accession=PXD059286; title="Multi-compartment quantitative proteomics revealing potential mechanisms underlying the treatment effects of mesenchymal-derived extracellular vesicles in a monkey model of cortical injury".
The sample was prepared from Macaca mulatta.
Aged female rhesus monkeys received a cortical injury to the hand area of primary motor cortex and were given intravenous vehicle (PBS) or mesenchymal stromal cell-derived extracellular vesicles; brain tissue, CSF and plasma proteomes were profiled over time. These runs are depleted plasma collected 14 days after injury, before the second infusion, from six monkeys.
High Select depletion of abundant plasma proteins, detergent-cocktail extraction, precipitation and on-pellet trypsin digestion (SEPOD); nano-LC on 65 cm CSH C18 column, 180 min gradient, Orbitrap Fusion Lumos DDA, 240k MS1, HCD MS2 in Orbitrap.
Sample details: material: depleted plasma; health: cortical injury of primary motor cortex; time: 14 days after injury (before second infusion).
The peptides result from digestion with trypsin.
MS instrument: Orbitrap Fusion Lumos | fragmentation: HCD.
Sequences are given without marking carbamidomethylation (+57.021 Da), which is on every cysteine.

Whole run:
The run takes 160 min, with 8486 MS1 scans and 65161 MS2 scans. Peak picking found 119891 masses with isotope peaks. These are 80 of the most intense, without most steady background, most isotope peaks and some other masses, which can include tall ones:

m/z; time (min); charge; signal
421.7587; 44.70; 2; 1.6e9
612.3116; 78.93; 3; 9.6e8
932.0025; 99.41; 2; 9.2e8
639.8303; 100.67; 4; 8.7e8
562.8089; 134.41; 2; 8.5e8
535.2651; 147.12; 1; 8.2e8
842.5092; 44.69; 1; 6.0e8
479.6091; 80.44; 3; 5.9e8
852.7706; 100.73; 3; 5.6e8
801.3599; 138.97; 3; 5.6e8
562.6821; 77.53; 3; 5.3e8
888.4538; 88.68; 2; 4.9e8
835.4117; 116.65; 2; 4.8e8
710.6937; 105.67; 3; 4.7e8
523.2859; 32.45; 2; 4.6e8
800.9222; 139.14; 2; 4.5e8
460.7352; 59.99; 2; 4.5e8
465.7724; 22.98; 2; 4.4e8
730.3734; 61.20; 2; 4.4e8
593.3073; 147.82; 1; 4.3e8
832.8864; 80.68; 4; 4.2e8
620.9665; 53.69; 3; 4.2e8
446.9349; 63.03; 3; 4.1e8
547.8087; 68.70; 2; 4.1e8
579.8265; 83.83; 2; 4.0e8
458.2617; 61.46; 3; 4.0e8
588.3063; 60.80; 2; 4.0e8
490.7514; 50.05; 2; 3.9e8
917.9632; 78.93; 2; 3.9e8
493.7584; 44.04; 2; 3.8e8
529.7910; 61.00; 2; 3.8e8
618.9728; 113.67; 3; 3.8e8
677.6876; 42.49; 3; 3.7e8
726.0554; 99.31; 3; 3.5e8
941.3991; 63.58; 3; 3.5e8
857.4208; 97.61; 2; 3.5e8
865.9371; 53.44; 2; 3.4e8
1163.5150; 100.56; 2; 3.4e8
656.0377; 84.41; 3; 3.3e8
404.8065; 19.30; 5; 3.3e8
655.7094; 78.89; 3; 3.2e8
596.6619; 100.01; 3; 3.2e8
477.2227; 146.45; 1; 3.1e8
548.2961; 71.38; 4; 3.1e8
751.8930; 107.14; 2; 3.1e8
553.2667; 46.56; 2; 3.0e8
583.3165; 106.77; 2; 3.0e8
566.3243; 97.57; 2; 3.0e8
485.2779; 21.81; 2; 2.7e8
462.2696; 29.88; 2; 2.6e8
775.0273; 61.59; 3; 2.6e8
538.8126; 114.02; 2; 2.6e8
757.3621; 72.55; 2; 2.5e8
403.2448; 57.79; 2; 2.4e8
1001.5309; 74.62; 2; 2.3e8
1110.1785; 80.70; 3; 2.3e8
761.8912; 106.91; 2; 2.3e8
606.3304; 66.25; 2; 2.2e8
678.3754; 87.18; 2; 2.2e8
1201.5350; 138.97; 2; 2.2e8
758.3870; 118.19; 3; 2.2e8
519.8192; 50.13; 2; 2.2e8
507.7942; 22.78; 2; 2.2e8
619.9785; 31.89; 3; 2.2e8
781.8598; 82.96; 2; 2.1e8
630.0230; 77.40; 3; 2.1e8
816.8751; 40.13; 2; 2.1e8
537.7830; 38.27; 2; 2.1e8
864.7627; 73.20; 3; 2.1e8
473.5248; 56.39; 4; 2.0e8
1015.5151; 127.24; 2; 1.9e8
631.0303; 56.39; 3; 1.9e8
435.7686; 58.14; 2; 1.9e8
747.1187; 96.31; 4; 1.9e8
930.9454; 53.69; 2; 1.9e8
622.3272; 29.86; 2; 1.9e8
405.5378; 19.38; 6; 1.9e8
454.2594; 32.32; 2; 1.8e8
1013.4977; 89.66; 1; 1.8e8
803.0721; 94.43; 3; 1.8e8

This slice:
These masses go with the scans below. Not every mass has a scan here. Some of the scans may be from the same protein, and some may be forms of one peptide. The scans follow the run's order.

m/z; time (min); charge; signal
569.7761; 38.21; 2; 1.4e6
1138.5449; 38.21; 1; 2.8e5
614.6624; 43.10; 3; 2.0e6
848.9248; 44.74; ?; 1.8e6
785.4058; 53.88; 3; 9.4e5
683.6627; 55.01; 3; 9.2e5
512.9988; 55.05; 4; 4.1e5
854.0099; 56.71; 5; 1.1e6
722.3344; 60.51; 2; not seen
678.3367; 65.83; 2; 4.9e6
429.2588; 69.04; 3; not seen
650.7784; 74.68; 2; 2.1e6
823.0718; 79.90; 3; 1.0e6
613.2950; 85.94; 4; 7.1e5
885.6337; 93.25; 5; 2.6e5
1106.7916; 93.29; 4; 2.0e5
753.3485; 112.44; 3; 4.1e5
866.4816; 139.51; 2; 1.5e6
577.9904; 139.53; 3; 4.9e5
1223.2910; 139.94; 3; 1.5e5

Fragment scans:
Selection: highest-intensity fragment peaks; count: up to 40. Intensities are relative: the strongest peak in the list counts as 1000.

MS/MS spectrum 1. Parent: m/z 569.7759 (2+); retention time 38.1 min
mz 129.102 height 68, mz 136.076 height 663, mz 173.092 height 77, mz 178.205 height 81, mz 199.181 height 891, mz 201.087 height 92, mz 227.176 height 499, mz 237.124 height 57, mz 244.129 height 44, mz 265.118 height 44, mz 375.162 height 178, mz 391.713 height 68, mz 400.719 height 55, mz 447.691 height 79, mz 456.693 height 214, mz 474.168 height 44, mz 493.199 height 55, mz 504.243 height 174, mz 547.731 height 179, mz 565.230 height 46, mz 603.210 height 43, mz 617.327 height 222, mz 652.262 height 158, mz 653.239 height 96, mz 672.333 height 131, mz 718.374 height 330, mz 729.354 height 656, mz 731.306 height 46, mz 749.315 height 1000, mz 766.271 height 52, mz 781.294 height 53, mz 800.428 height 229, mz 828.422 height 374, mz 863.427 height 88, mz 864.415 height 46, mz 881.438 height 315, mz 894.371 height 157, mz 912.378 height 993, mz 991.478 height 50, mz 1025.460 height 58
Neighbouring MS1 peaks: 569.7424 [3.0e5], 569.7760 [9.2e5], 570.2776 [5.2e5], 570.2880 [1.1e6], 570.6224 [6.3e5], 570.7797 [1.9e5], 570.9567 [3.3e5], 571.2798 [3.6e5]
Annotated peaks: 565.230 y4, 652.262 y5 +S, 749.315 y6 +P, 375.162 y6 2+, 912.378 y7 +Y, 456.693 y7 2+, 1025.460 y8 +I, 227.176 b2 +LI, 129.102 y1-H2O, 731.306 y6-H2O, 894.371 y7-H2O, 447.691 y7-H2O 2+, 199.181 a2, 474.168 internal PSCE, 603.210 internal PSCEE, 136.076 Imm-Y
Peptide matches:
1) LIYPSCEEK, 0.99
Protein: Sushi domain-containing protein (EGK_01828, G7MF05)
Apparently also in the isolation window: LRTEGDGVYTLNNEK/3 at m/z 570.29, with 504.243 y4, 617.327 y5, 672.333 b6, 718.374 y6, 729.354 b7, 828.422 b8, 881.438 y7

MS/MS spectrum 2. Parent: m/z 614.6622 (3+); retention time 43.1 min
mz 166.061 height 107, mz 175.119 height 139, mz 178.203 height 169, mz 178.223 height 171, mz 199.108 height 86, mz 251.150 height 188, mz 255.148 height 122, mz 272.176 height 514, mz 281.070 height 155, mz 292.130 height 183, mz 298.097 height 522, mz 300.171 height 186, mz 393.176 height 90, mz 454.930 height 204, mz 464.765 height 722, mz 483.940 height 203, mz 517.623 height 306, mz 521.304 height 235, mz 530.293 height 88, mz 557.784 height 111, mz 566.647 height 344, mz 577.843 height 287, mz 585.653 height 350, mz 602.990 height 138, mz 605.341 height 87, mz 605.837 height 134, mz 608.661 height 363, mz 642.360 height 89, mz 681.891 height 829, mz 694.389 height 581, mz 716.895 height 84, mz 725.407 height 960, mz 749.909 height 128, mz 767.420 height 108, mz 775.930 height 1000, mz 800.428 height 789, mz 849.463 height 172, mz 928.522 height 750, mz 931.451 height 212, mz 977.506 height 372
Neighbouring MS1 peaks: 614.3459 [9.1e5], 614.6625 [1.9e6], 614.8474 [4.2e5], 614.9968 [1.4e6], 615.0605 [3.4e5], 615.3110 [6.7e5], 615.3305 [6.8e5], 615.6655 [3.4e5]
Annotated peaks: 175.119 y1 +R, 521.304 y8 2+, 577.843 y9 2+ +L, 681.891 y11 2+ +HA, 725.407 y12 2+ +S, 775.930 y13 2+ +T, 517.623 y13 3+, 849.463 y14 2+ +F, 566.647 y14 3+, 585.653 y15 3+ +G, 292.130 b3 +SGF, 393.176 b4 +T, 716.895 y12-NH3 2+, 767.420 y13-NH3 2+, 608.661 parent-H2O 3+
Peptide matches:
1) SGFTSHALQLNNRQIR, 0.40

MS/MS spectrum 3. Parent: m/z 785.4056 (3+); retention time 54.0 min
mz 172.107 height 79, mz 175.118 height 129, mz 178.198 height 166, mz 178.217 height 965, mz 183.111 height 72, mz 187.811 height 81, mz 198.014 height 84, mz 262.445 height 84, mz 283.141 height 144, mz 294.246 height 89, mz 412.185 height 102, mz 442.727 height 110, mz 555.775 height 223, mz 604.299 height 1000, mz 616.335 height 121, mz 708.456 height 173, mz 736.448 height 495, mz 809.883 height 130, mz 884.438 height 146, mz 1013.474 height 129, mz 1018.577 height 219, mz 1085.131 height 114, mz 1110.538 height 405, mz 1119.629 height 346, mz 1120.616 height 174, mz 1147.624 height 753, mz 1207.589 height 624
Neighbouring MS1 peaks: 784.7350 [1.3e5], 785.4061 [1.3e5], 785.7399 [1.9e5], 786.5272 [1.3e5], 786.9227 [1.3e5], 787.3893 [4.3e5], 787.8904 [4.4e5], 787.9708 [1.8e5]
Annotated peaks: 175.118 y1 +R, 616.335 y5, 884.438 y7 +HM, 442.727 y7 2+, 1013.474 y8 +E, 1110.538 y9 +P, 555.775 y9 2+, 1207.589 y10 +P, 604.299 y10 2+, 809.883 y14 2+, 736.448 b8, 1018.577 b11 +PGQ, 1147.624 b12 +E, 708.456 a8, 1119.629 a12, 283.141 internal PGQ, 412.185 internal PGQE
Peptide matches:
1) LRPGLGAAPGQEPPEHMAELQR, 0.90
Protein: Sulfhydryl oxidase (QSOX1, H9YYW9)

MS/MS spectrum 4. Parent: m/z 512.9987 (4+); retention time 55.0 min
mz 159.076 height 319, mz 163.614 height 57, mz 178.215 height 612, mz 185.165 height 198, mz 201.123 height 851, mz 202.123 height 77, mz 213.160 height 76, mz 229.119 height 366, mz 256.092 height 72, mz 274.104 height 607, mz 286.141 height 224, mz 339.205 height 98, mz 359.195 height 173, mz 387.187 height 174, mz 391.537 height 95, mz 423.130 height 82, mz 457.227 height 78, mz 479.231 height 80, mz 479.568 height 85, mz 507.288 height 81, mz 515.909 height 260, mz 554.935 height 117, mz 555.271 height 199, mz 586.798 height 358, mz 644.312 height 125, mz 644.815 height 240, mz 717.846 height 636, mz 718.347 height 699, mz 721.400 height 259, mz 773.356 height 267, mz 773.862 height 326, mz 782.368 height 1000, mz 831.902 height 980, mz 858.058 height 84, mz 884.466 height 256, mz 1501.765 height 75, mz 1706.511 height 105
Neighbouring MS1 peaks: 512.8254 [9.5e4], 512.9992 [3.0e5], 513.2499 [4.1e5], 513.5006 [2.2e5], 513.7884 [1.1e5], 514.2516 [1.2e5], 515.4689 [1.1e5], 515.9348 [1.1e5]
Annotated peaks: 721.400 y6, 884.466 y7 +Y, 586.798 y9 2+ +CK, 391.537 y9 3+, 644.312 y10 2+ +D, 717.846 y11 2+ +F, 782.368 y12 2+ +E, 831.902 y13 2+ +V, 554.935 y13 3+, 159.076 b2 +TG, 274.104 b3 +D, 387.187 b4 +I, 773.356 y12-H2O 2+, 256.092 b3-H2O, 359.195 a4, 185.165 internal IV-CO, 201.123 internal DI-CO, 213.160 internal IV, 229.119 internal DI, 286.141 internal GDI, 457.227 internal DIVE, 555.271 y13 3+ iso1, 718.347 y11 2+ iso1, 773.862 y12-H2O 2+ iso1
Peptide matches:
1) TGDIVEFDCKYGYRPTK, 0.99
Protein: Sushi domain-containing protein (EGK_01828, G7MF05)

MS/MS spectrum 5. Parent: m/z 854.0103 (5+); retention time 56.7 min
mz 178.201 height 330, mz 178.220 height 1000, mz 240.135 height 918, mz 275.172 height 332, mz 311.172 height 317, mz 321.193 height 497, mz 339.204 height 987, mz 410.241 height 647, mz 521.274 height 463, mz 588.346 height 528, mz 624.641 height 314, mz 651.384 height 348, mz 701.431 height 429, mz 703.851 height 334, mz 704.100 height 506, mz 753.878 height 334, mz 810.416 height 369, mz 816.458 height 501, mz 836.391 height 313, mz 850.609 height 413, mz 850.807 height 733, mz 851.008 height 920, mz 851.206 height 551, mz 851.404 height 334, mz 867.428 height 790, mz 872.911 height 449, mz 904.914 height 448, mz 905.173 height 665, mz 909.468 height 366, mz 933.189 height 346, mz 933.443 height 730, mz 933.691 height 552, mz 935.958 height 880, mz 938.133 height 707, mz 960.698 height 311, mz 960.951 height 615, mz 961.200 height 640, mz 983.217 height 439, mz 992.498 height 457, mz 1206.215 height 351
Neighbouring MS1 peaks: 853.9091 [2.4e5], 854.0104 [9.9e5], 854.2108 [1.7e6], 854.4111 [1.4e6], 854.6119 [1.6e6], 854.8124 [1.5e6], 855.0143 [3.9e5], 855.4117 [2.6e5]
Annotated peaks: no ion series assigned
Peptide matches: not identified

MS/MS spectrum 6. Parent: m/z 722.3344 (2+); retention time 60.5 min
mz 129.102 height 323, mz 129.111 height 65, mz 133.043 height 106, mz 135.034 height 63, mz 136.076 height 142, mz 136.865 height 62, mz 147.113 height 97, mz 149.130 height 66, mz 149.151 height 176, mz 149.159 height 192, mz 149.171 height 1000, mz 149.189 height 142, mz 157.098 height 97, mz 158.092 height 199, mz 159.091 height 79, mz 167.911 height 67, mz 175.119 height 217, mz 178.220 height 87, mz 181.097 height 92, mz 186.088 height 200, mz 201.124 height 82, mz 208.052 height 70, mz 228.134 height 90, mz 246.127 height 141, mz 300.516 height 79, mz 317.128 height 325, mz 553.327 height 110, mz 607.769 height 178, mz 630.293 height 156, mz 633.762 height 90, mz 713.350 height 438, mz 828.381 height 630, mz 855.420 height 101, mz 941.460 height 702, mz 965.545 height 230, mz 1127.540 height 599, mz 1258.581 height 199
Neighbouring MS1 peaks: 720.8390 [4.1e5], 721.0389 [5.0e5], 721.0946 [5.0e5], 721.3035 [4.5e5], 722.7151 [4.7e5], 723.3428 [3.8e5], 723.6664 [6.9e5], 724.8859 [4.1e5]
Annotated peaks: 175.119 y1 +R, 713.350 y6, 828.381 y7 +D, 941.460 y8 +I, 1127.540 y9 +W, 1258.581 y10 +M, 186.088 b2 +NA, 317.128 b3 +M, 158.092 a2, 133.043 Imm-C(cam), 159.091 Imm-W
Peptide matches:
1) NAMWIDCGIHAR, 0.99
Protein: Carboxypeptidase B2 (ZC3H13, A0A5F7ZFU2)

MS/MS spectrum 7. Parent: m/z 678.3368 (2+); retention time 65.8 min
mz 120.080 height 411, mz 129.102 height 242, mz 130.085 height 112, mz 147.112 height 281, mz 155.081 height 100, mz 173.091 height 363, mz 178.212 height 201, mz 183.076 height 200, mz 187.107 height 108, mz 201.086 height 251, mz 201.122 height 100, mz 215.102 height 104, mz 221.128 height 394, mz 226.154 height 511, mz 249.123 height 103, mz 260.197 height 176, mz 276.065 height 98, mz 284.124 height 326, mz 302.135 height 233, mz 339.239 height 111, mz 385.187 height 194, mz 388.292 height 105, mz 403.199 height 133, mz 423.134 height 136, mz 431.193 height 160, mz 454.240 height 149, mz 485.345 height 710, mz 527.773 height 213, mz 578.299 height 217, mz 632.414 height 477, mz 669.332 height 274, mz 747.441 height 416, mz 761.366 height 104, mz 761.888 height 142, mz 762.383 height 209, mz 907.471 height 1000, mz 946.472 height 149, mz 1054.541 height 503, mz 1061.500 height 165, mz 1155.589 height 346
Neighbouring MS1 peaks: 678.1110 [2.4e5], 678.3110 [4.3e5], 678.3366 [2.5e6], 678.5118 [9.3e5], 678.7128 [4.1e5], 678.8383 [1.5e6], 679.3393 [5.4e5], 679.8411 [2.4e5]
Annotated peaks: 147.112 y1 +K, 260.197 y2 +I, 388.292 y3 +K, 485.345 y4 +P, 632.414 y5 +F, 747.441 y6 +D, 907.471 y7 +C, 454.240 y7 2+, 1054.541 y8 +F, 527.773 y8 2+, 1155.589 y9 +T, 578.299 y9 2+, 201.086 b2 +EA, 302.135 b3 +T, 129.102 y1-H2O, 130.085 y1-NH3, 183.076 b2-H2O, 284.124 b3-H2O, 431.193 b4-H2O, 173.091 a2, 669.332 parent-H2O 2+, 221.128 internal TF-CO, 226.154 internal PK, 249.123 internal TF, 276.065 internal CD, 339.239 internal PKI, 423.134 internal FCD, 120.080 Imm-F
Peptide matches:
1) EATFCDFPKIK, 0.99
Protein: Sushi domain-containing protein (EGK_01828, G7MF05)

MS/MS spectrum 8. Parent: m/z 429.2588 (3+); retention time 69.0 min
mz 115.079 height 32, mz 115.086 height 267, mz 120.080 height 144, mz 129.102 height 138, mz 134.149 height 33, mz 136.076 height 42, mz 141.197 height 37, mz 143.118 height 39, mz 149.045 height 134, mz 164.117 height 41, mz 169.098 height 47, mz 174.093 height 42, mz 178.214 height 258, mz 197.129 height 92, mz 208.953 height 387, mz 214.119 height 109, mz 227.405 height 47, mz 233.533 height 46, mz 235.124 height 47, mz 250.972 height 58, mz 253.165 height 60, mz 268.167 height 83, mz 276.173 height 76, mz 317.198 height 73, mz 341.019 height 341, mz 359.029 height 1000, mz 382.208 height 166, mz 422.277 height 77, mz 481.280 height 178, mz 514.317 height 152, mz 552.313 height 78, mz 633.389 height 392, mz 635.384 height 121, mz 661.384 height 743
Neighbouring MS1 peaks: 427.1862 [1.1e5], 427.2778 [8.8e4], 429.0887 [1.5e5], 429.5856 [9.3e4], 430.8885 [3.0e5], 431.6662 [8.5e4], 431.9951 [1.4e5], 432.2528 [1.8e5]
Annotated peaks: 422.277 y3 +FKK, 635.384 y5 +NV, 169.098 b2 +PA, 268.167 b3 +V, 382.208 b4 +N, 481.280 b5 +V, 552.313 b6 +A, 129.102 y1-H2O, 120.080 Imm-F
Peptide matches:
1) PAVNVAVNVFKK, 0.99
Protein: Transthyretin (TTR, A0A5F8AU90)

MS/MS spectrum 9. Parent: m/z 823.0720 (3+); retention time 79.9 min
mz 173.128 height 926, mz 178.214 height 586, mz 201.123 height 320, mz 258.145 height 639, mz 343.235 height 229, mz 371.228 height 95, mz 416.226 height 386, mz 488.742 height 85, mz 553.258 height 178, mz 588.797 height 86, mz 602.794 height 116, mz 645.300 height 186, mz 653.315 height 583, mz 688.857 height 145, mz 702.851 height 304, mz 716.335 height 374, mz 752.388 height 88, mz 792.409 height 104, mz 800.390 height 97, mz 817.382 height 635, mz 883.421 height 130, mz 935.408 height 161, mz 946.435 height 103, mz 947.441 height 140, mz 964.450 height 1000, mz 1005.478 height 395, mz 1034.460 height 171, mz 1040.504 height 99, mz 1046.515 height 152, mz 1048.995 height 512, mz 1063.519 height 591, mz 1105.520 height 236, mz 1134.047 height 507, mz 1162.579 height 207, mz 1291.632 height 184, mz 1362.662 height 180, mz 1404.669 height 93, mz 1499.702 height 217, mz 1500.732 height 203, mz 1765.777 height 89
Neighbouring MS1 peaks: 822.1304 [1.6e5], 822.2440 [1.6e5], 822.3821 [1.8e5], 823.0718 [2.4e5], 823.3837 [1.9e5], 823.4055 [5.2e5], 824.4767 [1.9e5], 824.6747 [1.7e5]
Annotated peaks: 416.226 y4, 645.300 y6 +ND, 716.335 y7 +A, 817.382 y8 +T, 964.450 y9 +F, 1063.519 y10 +V, 1162.579 y11 +V, 1291.632 y12 +E, 1362.662 y13 +A, 883.421 y16 2+ +HEH, 1005.478 y18 2+ +PF, 1048.995 y19 2+ +S, 1134.047 y21 2+ +GI, 201.123 b2 +SL, 258.145 b3 +G, 371.228 b4 +I, 588.797 b11 2+, 653.315 b12 2+ +E, 702.851 b13 2+ +V, 752.388 b14 2+ +V, 946.435 y9-H2O, 173.128 a2, 343.235 a4
Peptide matches:
1) SLGISPFHEHAEVVFTANDSGPR, 0.99
Protein: Transthyretin (TTR, A0A5F8AU90)

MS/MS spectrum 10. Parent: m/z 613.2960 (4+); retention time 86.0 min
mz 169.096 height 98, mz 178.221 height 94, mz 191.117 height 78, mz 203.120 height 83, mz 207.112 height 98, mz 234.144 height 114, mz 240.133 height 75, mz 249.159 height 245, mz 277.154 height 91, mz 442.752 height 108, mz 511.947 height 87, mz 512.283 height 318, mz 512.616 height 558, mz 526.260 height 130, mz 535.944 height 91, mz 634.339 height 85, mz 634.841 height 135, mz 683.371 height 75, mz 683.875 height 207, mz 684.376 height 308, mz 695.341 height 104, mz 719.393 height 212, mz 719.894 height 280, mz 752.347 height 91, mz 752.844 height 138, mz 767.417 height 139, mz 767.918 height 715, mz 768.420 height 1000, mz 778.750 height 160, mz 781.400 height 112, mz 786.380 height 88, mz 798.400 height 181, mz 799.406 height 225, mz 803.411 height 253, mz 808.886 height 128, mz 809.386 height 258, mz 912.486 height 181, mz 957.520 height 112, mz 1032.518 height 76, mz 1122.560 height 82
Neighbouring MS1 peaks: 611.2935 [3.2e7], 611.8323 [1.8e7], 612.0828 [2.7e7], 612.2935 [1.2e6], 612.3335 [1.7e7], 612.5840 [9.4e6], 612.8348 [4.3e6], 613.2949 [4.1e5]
Annotated peaks: 526.260 y4, 786.380 y6 +PY, 1032.518 y8 +VF, 207.112 a2
Peptide matches:
1) AYISMHSYSQHIVFPYSYTR, 0.60
Protein: Carboxypeptidase B2 (ZC3H13, A0A5F7ZFU2), if the peptide is right

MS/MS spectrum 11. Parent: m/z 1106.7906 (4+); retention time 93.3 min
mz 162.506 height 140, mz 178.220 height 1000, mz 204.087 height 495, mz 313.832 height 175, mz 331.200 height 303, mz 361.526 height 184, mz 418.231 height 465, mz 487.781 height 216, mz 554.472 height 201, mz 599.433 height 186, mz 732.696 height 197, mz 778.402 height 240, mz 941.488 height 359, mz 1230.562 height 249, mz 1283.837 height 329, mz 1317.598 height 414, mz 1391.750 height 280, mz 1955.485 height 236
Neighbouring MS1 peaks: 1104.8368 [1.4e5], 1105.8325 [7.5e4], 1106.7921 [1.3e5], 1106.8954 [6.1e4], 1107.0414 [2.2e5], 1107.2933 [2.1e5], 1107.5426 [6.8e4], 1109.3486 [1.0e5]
Annotated peaks: 331.200 y3 +PSK, 418.231 y4 +S, 778.402 y7 +NFV, 941.488 y8 +Y, 1230.562 y10 +CE, 1317.598 y11 +S
Peptide matches:
1) IKHGILYDEEKHKPFSQVPTGEVFYYSCEYNFVSPSK as its M+1 isotope, 0.60
Protein: Sushi domain-containing protein (EGK_01828, G7MF05), if the peptide is right

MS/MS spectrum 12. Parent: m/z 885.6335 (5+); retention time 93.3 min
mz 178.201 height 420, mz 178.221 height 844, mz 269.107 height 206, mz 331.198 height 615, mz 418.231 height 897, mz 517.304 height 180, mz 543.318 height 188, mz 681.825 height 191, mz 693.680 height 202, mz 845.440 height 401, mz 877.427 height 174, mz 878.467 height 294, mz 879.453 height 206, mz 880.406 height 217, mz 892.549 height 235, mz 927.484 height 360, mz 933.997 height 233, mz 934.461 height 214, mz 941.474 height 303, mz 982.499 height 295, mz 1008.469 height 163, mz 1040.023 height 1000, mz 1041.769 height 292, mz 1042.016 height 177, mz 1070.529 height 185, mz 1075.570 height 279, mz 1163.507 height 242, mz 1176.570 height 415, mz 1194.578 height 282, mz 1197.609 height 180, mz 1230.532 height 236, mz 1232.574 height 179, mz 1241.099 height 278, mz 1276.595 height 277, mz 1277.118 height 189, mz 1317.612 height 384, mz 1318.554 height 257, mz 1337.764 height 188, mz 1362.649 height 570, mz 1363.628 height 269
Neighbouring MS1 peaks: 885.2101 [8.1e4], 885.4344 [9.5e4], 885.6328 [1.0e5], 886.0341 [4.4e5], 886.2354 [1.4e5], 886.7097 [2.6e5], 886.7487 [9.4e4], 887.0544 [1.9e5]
Annotated peaks: 331.198 y3 +PSK, 418.231 y4 +S, 517.304 y5 +V, 941.474 y8 +YNF, 1070.529 y9 +E, 1230.532 y10 +C, 1075.570 b18 2+, 845.440 b22 3+, 878.467 b23 3+ +V, 927.484 b24 3+ +F
Peptide matches:
1) IKHGILYDEEKHKPFSQVPTGEVFYYSCEYNFVSPSK as its M+1 isotope, 0.90
Protein: Sushi domain-containing protein (EGK_01828, G7MF05)

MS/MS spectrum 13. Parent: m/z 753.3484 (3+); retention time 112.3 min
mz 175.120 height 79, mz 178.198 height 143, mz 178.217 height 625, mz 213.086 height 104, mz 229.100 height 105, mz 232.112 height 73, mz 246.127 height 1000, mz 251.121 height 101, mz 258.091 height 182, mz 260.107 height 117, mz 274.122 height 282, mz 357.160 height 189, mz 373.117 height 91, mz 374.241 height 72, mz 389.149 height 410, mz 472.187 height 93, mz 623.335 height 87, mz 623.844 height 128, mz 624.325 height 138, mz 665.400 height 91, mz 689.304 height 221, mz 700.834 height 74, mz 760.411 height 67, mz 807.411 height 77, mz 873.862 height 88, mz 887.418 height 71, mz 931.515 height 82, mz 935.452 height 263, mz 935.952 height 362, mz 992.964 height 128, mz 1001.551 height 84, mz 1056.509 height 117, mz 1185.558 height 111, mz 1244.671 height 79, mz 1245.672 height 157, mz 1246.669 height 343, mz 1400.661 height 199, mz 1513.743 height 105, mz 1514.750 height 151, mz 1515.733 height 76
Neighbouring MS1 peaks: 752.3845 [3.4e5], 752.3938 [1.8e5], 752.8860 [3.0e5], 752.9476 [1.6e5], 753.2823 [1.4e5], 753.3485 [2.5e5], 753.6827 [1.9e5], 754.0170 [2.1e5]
Annotated peaks: 374.241 y3 +NIK, 665.400 y5 +KY, 1185.558 y9, 1400.661 y11 +SQ, 700.834 y11 2+, 1513.743 y12 +I, 935.452 y15 2+ +PCV, 992.964 y16 2+ +D, 274.122 b2 +CL, 389.149 b3 +D, 246.127 a2, 213.086 internal DP, 232.112 internal CV-CO, 258.091 internal PC, 260.107 internal CV, 357.160 internal PCV, 373.117 internal DPC, 472.187 internal DPCV, 935.952 y15 2+ iso1, 1514.750 y12 iso1
Peptide matches:
1) CLDPCVISQEMMEKYNIK, 0.90
Protein: Sushi domain-containing protein (EGK_01828, G7MF05)

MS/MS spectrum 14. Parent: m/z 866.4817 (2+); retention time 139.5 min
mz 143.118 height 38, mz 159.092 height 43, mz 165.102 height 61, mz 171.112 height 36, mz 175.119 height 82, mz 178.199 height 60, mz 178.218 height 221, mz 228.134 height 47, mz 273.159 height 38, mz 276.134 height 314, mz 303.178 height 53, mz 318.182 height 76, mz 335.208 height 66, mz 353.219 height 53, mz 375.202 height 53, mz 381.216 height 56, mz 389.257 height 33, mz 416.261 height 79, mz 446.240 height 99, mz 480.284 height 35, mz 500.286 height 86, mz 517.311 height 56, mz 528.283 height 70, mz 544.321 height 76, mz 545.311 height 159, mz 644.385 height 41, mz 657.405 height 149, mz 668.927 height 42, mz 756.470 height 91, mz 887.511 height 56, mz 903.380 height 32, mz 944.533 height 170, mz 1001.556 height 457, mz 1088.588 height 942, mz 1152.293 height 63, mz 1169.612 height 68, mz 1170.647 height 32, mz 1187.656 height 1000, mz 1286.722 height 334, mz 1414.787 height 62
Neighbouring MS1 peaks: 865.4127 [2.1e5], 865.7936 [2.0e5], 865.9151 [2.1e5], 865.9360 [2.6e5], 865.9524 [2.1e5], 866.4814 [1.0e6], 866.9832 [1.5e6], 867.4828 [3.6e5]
Annotated peaks: 175.119 y1 +R, 303.178 y2 +Q, 416.261 y3 +L, 544.321 y4 +Q, 657.405 y5 +L, 756.470 y6 +V, 887.511 y7 +M, 944.533 y8 +G, 1001.556 y9 +G, 1088.588 y10 +S, 1187.656 y11 +V, 1286.722 y12 +V, 1414.787 y13 +Q, 171.112 b2 +GL, 318.182 b3 +F, 446.240 b4 +Q, 545.311 b5 +V, 528.283 b5-NH3, 143.118 a2, 517.311 a5, 228.134 internal QV, 276.134 internal FQ, 375.202 internal FQV
Peptide matches:
1) GLFQVVSGGMVLQLQR, 0.99
Protein: Complement C1q subcomponent subunit A (ADIC, A0A3B0INW9)

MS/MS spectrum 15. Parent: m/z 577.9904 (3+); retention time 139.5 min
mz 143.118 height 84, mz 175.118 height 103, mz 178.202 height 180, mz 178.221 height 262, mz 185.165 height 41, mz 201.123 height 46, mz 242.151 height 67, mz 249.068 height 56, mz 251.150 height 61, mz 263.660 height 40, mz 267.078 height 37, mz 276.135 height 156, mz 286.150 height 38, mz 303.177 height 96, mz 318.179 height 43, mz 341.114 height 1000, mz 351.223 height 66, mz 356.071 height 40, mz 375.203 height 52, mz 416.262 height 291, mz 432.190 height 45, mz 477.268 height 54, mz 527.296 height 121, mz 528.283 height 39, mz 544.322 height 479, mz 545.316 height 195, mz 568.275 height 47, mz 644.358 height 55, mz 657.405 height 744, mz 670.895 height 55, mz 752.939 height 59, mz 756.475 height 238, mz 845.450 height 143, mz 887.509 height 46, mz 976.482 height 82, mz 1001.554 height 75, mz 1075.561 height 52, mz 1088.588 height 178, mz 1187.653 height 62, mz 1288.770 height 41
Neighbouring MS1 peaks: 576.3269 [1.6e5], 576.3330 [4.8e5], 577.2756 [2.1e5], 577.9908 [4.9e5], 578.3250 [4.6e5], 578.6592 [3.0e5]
The same neutral mass as scan 14, in a different charge state and at about the same time. The peaks in common include that scan's y3, y4, y5, y6, y7, y9, y10 and y11.
Annotated peaks: 175.118 y1 +R, 303.177 y2 +Q, 416.262 y3 +L, 544.322 y4 +Q, 657.405 y5 +L, 756.475 y6 +V, 887.509 y7 +M, 1001.554 y9 +GG, 1088.588 y10 +S, 1187.653 y11 +V, 318.179 b3 +GLF, 545.316 b5 +QV, 845.450 b9, 976.482 b10 +M, 1075.561 b11 +V, 286.150 y2-NH3, 527.296 b5-H2O, 528.283 b5-NH3, 143.118 a2, 242.151 internal LQ, 276.135 internal FQ, 375.203 internal FQV
Peptide matches:
1) GLFQVVSGGMVLQLQR, 0.99
Protein: Complement C1q subcomponent subunit A (ADIC, A0A3B0INW9)

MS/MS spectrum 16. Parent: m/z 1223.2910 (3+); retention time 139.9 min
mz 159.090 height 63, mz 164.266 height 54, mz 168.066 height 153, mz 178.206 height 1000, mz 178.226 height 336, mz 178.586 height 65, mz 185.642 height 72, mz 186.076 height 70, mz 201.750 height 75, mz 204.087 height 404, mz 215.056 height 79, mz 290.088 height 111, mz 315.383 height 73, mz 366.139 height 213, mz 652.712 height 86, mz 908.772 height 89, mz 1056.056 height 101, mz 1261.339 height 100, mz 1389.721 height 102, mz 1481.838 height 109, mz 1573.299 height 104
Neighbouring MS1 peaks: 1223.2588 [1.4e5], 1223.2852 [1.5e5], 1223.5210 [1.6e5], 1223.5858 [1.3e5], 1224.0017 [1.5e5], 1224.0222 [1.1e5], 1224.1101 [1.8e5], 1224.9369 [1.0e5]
Annotated peaks: no ion series assigned
Peptide matches: not identified

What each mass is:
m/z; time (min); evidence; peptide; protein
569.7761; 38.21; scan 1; LIYPSCEEK; Sushi domain-containing protein (G7MF05)
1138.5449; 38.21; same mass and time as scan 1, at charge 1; LIYPSCEEK; Sushi domain-containing protein (G7MF05)
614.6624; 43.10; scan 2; SGFTSHALQLNNRQIR (only a guess); -
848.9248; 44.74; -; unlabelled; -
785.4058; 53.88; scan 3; LRPGLGAAPGQEPPEHMAELQR; QSOX1
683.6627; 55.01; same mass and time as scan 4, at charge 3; TGDIVEFDCKYGYRPTK; Sushi domain-containing protein (G7MF05)
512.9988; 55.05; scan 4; TGDIVEFDCKYGYRPTK; Sushi domain-containing protein (G7MF05)
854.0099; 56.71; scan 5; unlabelled; -
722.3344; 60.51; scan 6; NAMWIDCGIHAR; ZC3H13
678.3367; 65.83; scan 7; EATFCDFPKIK; Sushi domain-containing protein (G7MF05)
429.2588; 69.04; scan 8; PAVNVAVNVFKK; TTR
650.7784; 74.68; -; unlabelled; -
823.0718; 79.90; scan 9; SLGISPFHEHAEVVFTANDSGPR; TTR
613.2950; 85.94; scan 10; AYISMHSYSQHIVFPYSYTR (uncertain); ZC3H13, if the peptide is right
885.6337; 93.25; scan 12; IKHGILYDEEKHKPFSQVPTGEVFYYSCEYNFVSPSK as its M+1 isotope; Sushi domain-containing protein (G7MF05)
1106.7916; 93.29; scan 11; IKHGILYDEEKHKPFSQVPTGEVFYYSCEYNFVSPSK as its M+1 isotope (uncertain); Sushi domain-containing protein (G7MF05), if the peptide is right
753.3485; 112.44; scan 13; CLDPCVISQEMMEKYNIK; Sushi domain-containing protein (G7MF05)
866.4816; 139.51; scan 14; GLFQVVSGGMVLQLQR; ADIC
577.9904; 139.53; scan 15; GLFQVVSGGMVLQLQR; ADIC
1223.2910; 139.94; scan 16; unlabelled; -

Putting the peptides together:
- Scans 1, 4, 7, 12 and 13: 5 peptides of Sushi domain-containing protein (EGK_01828, G7MF05). These scans cover residues 19-64, 203-220, 233-249 and 262-270 of its 270 residues. Scan 11 may belong here too.
- Scans 8 and 9: 2 peptides of Transthyretin (TTR, A0A5F8AU90). These scans cover residues 46-57 and 103-125 of its 149 residues.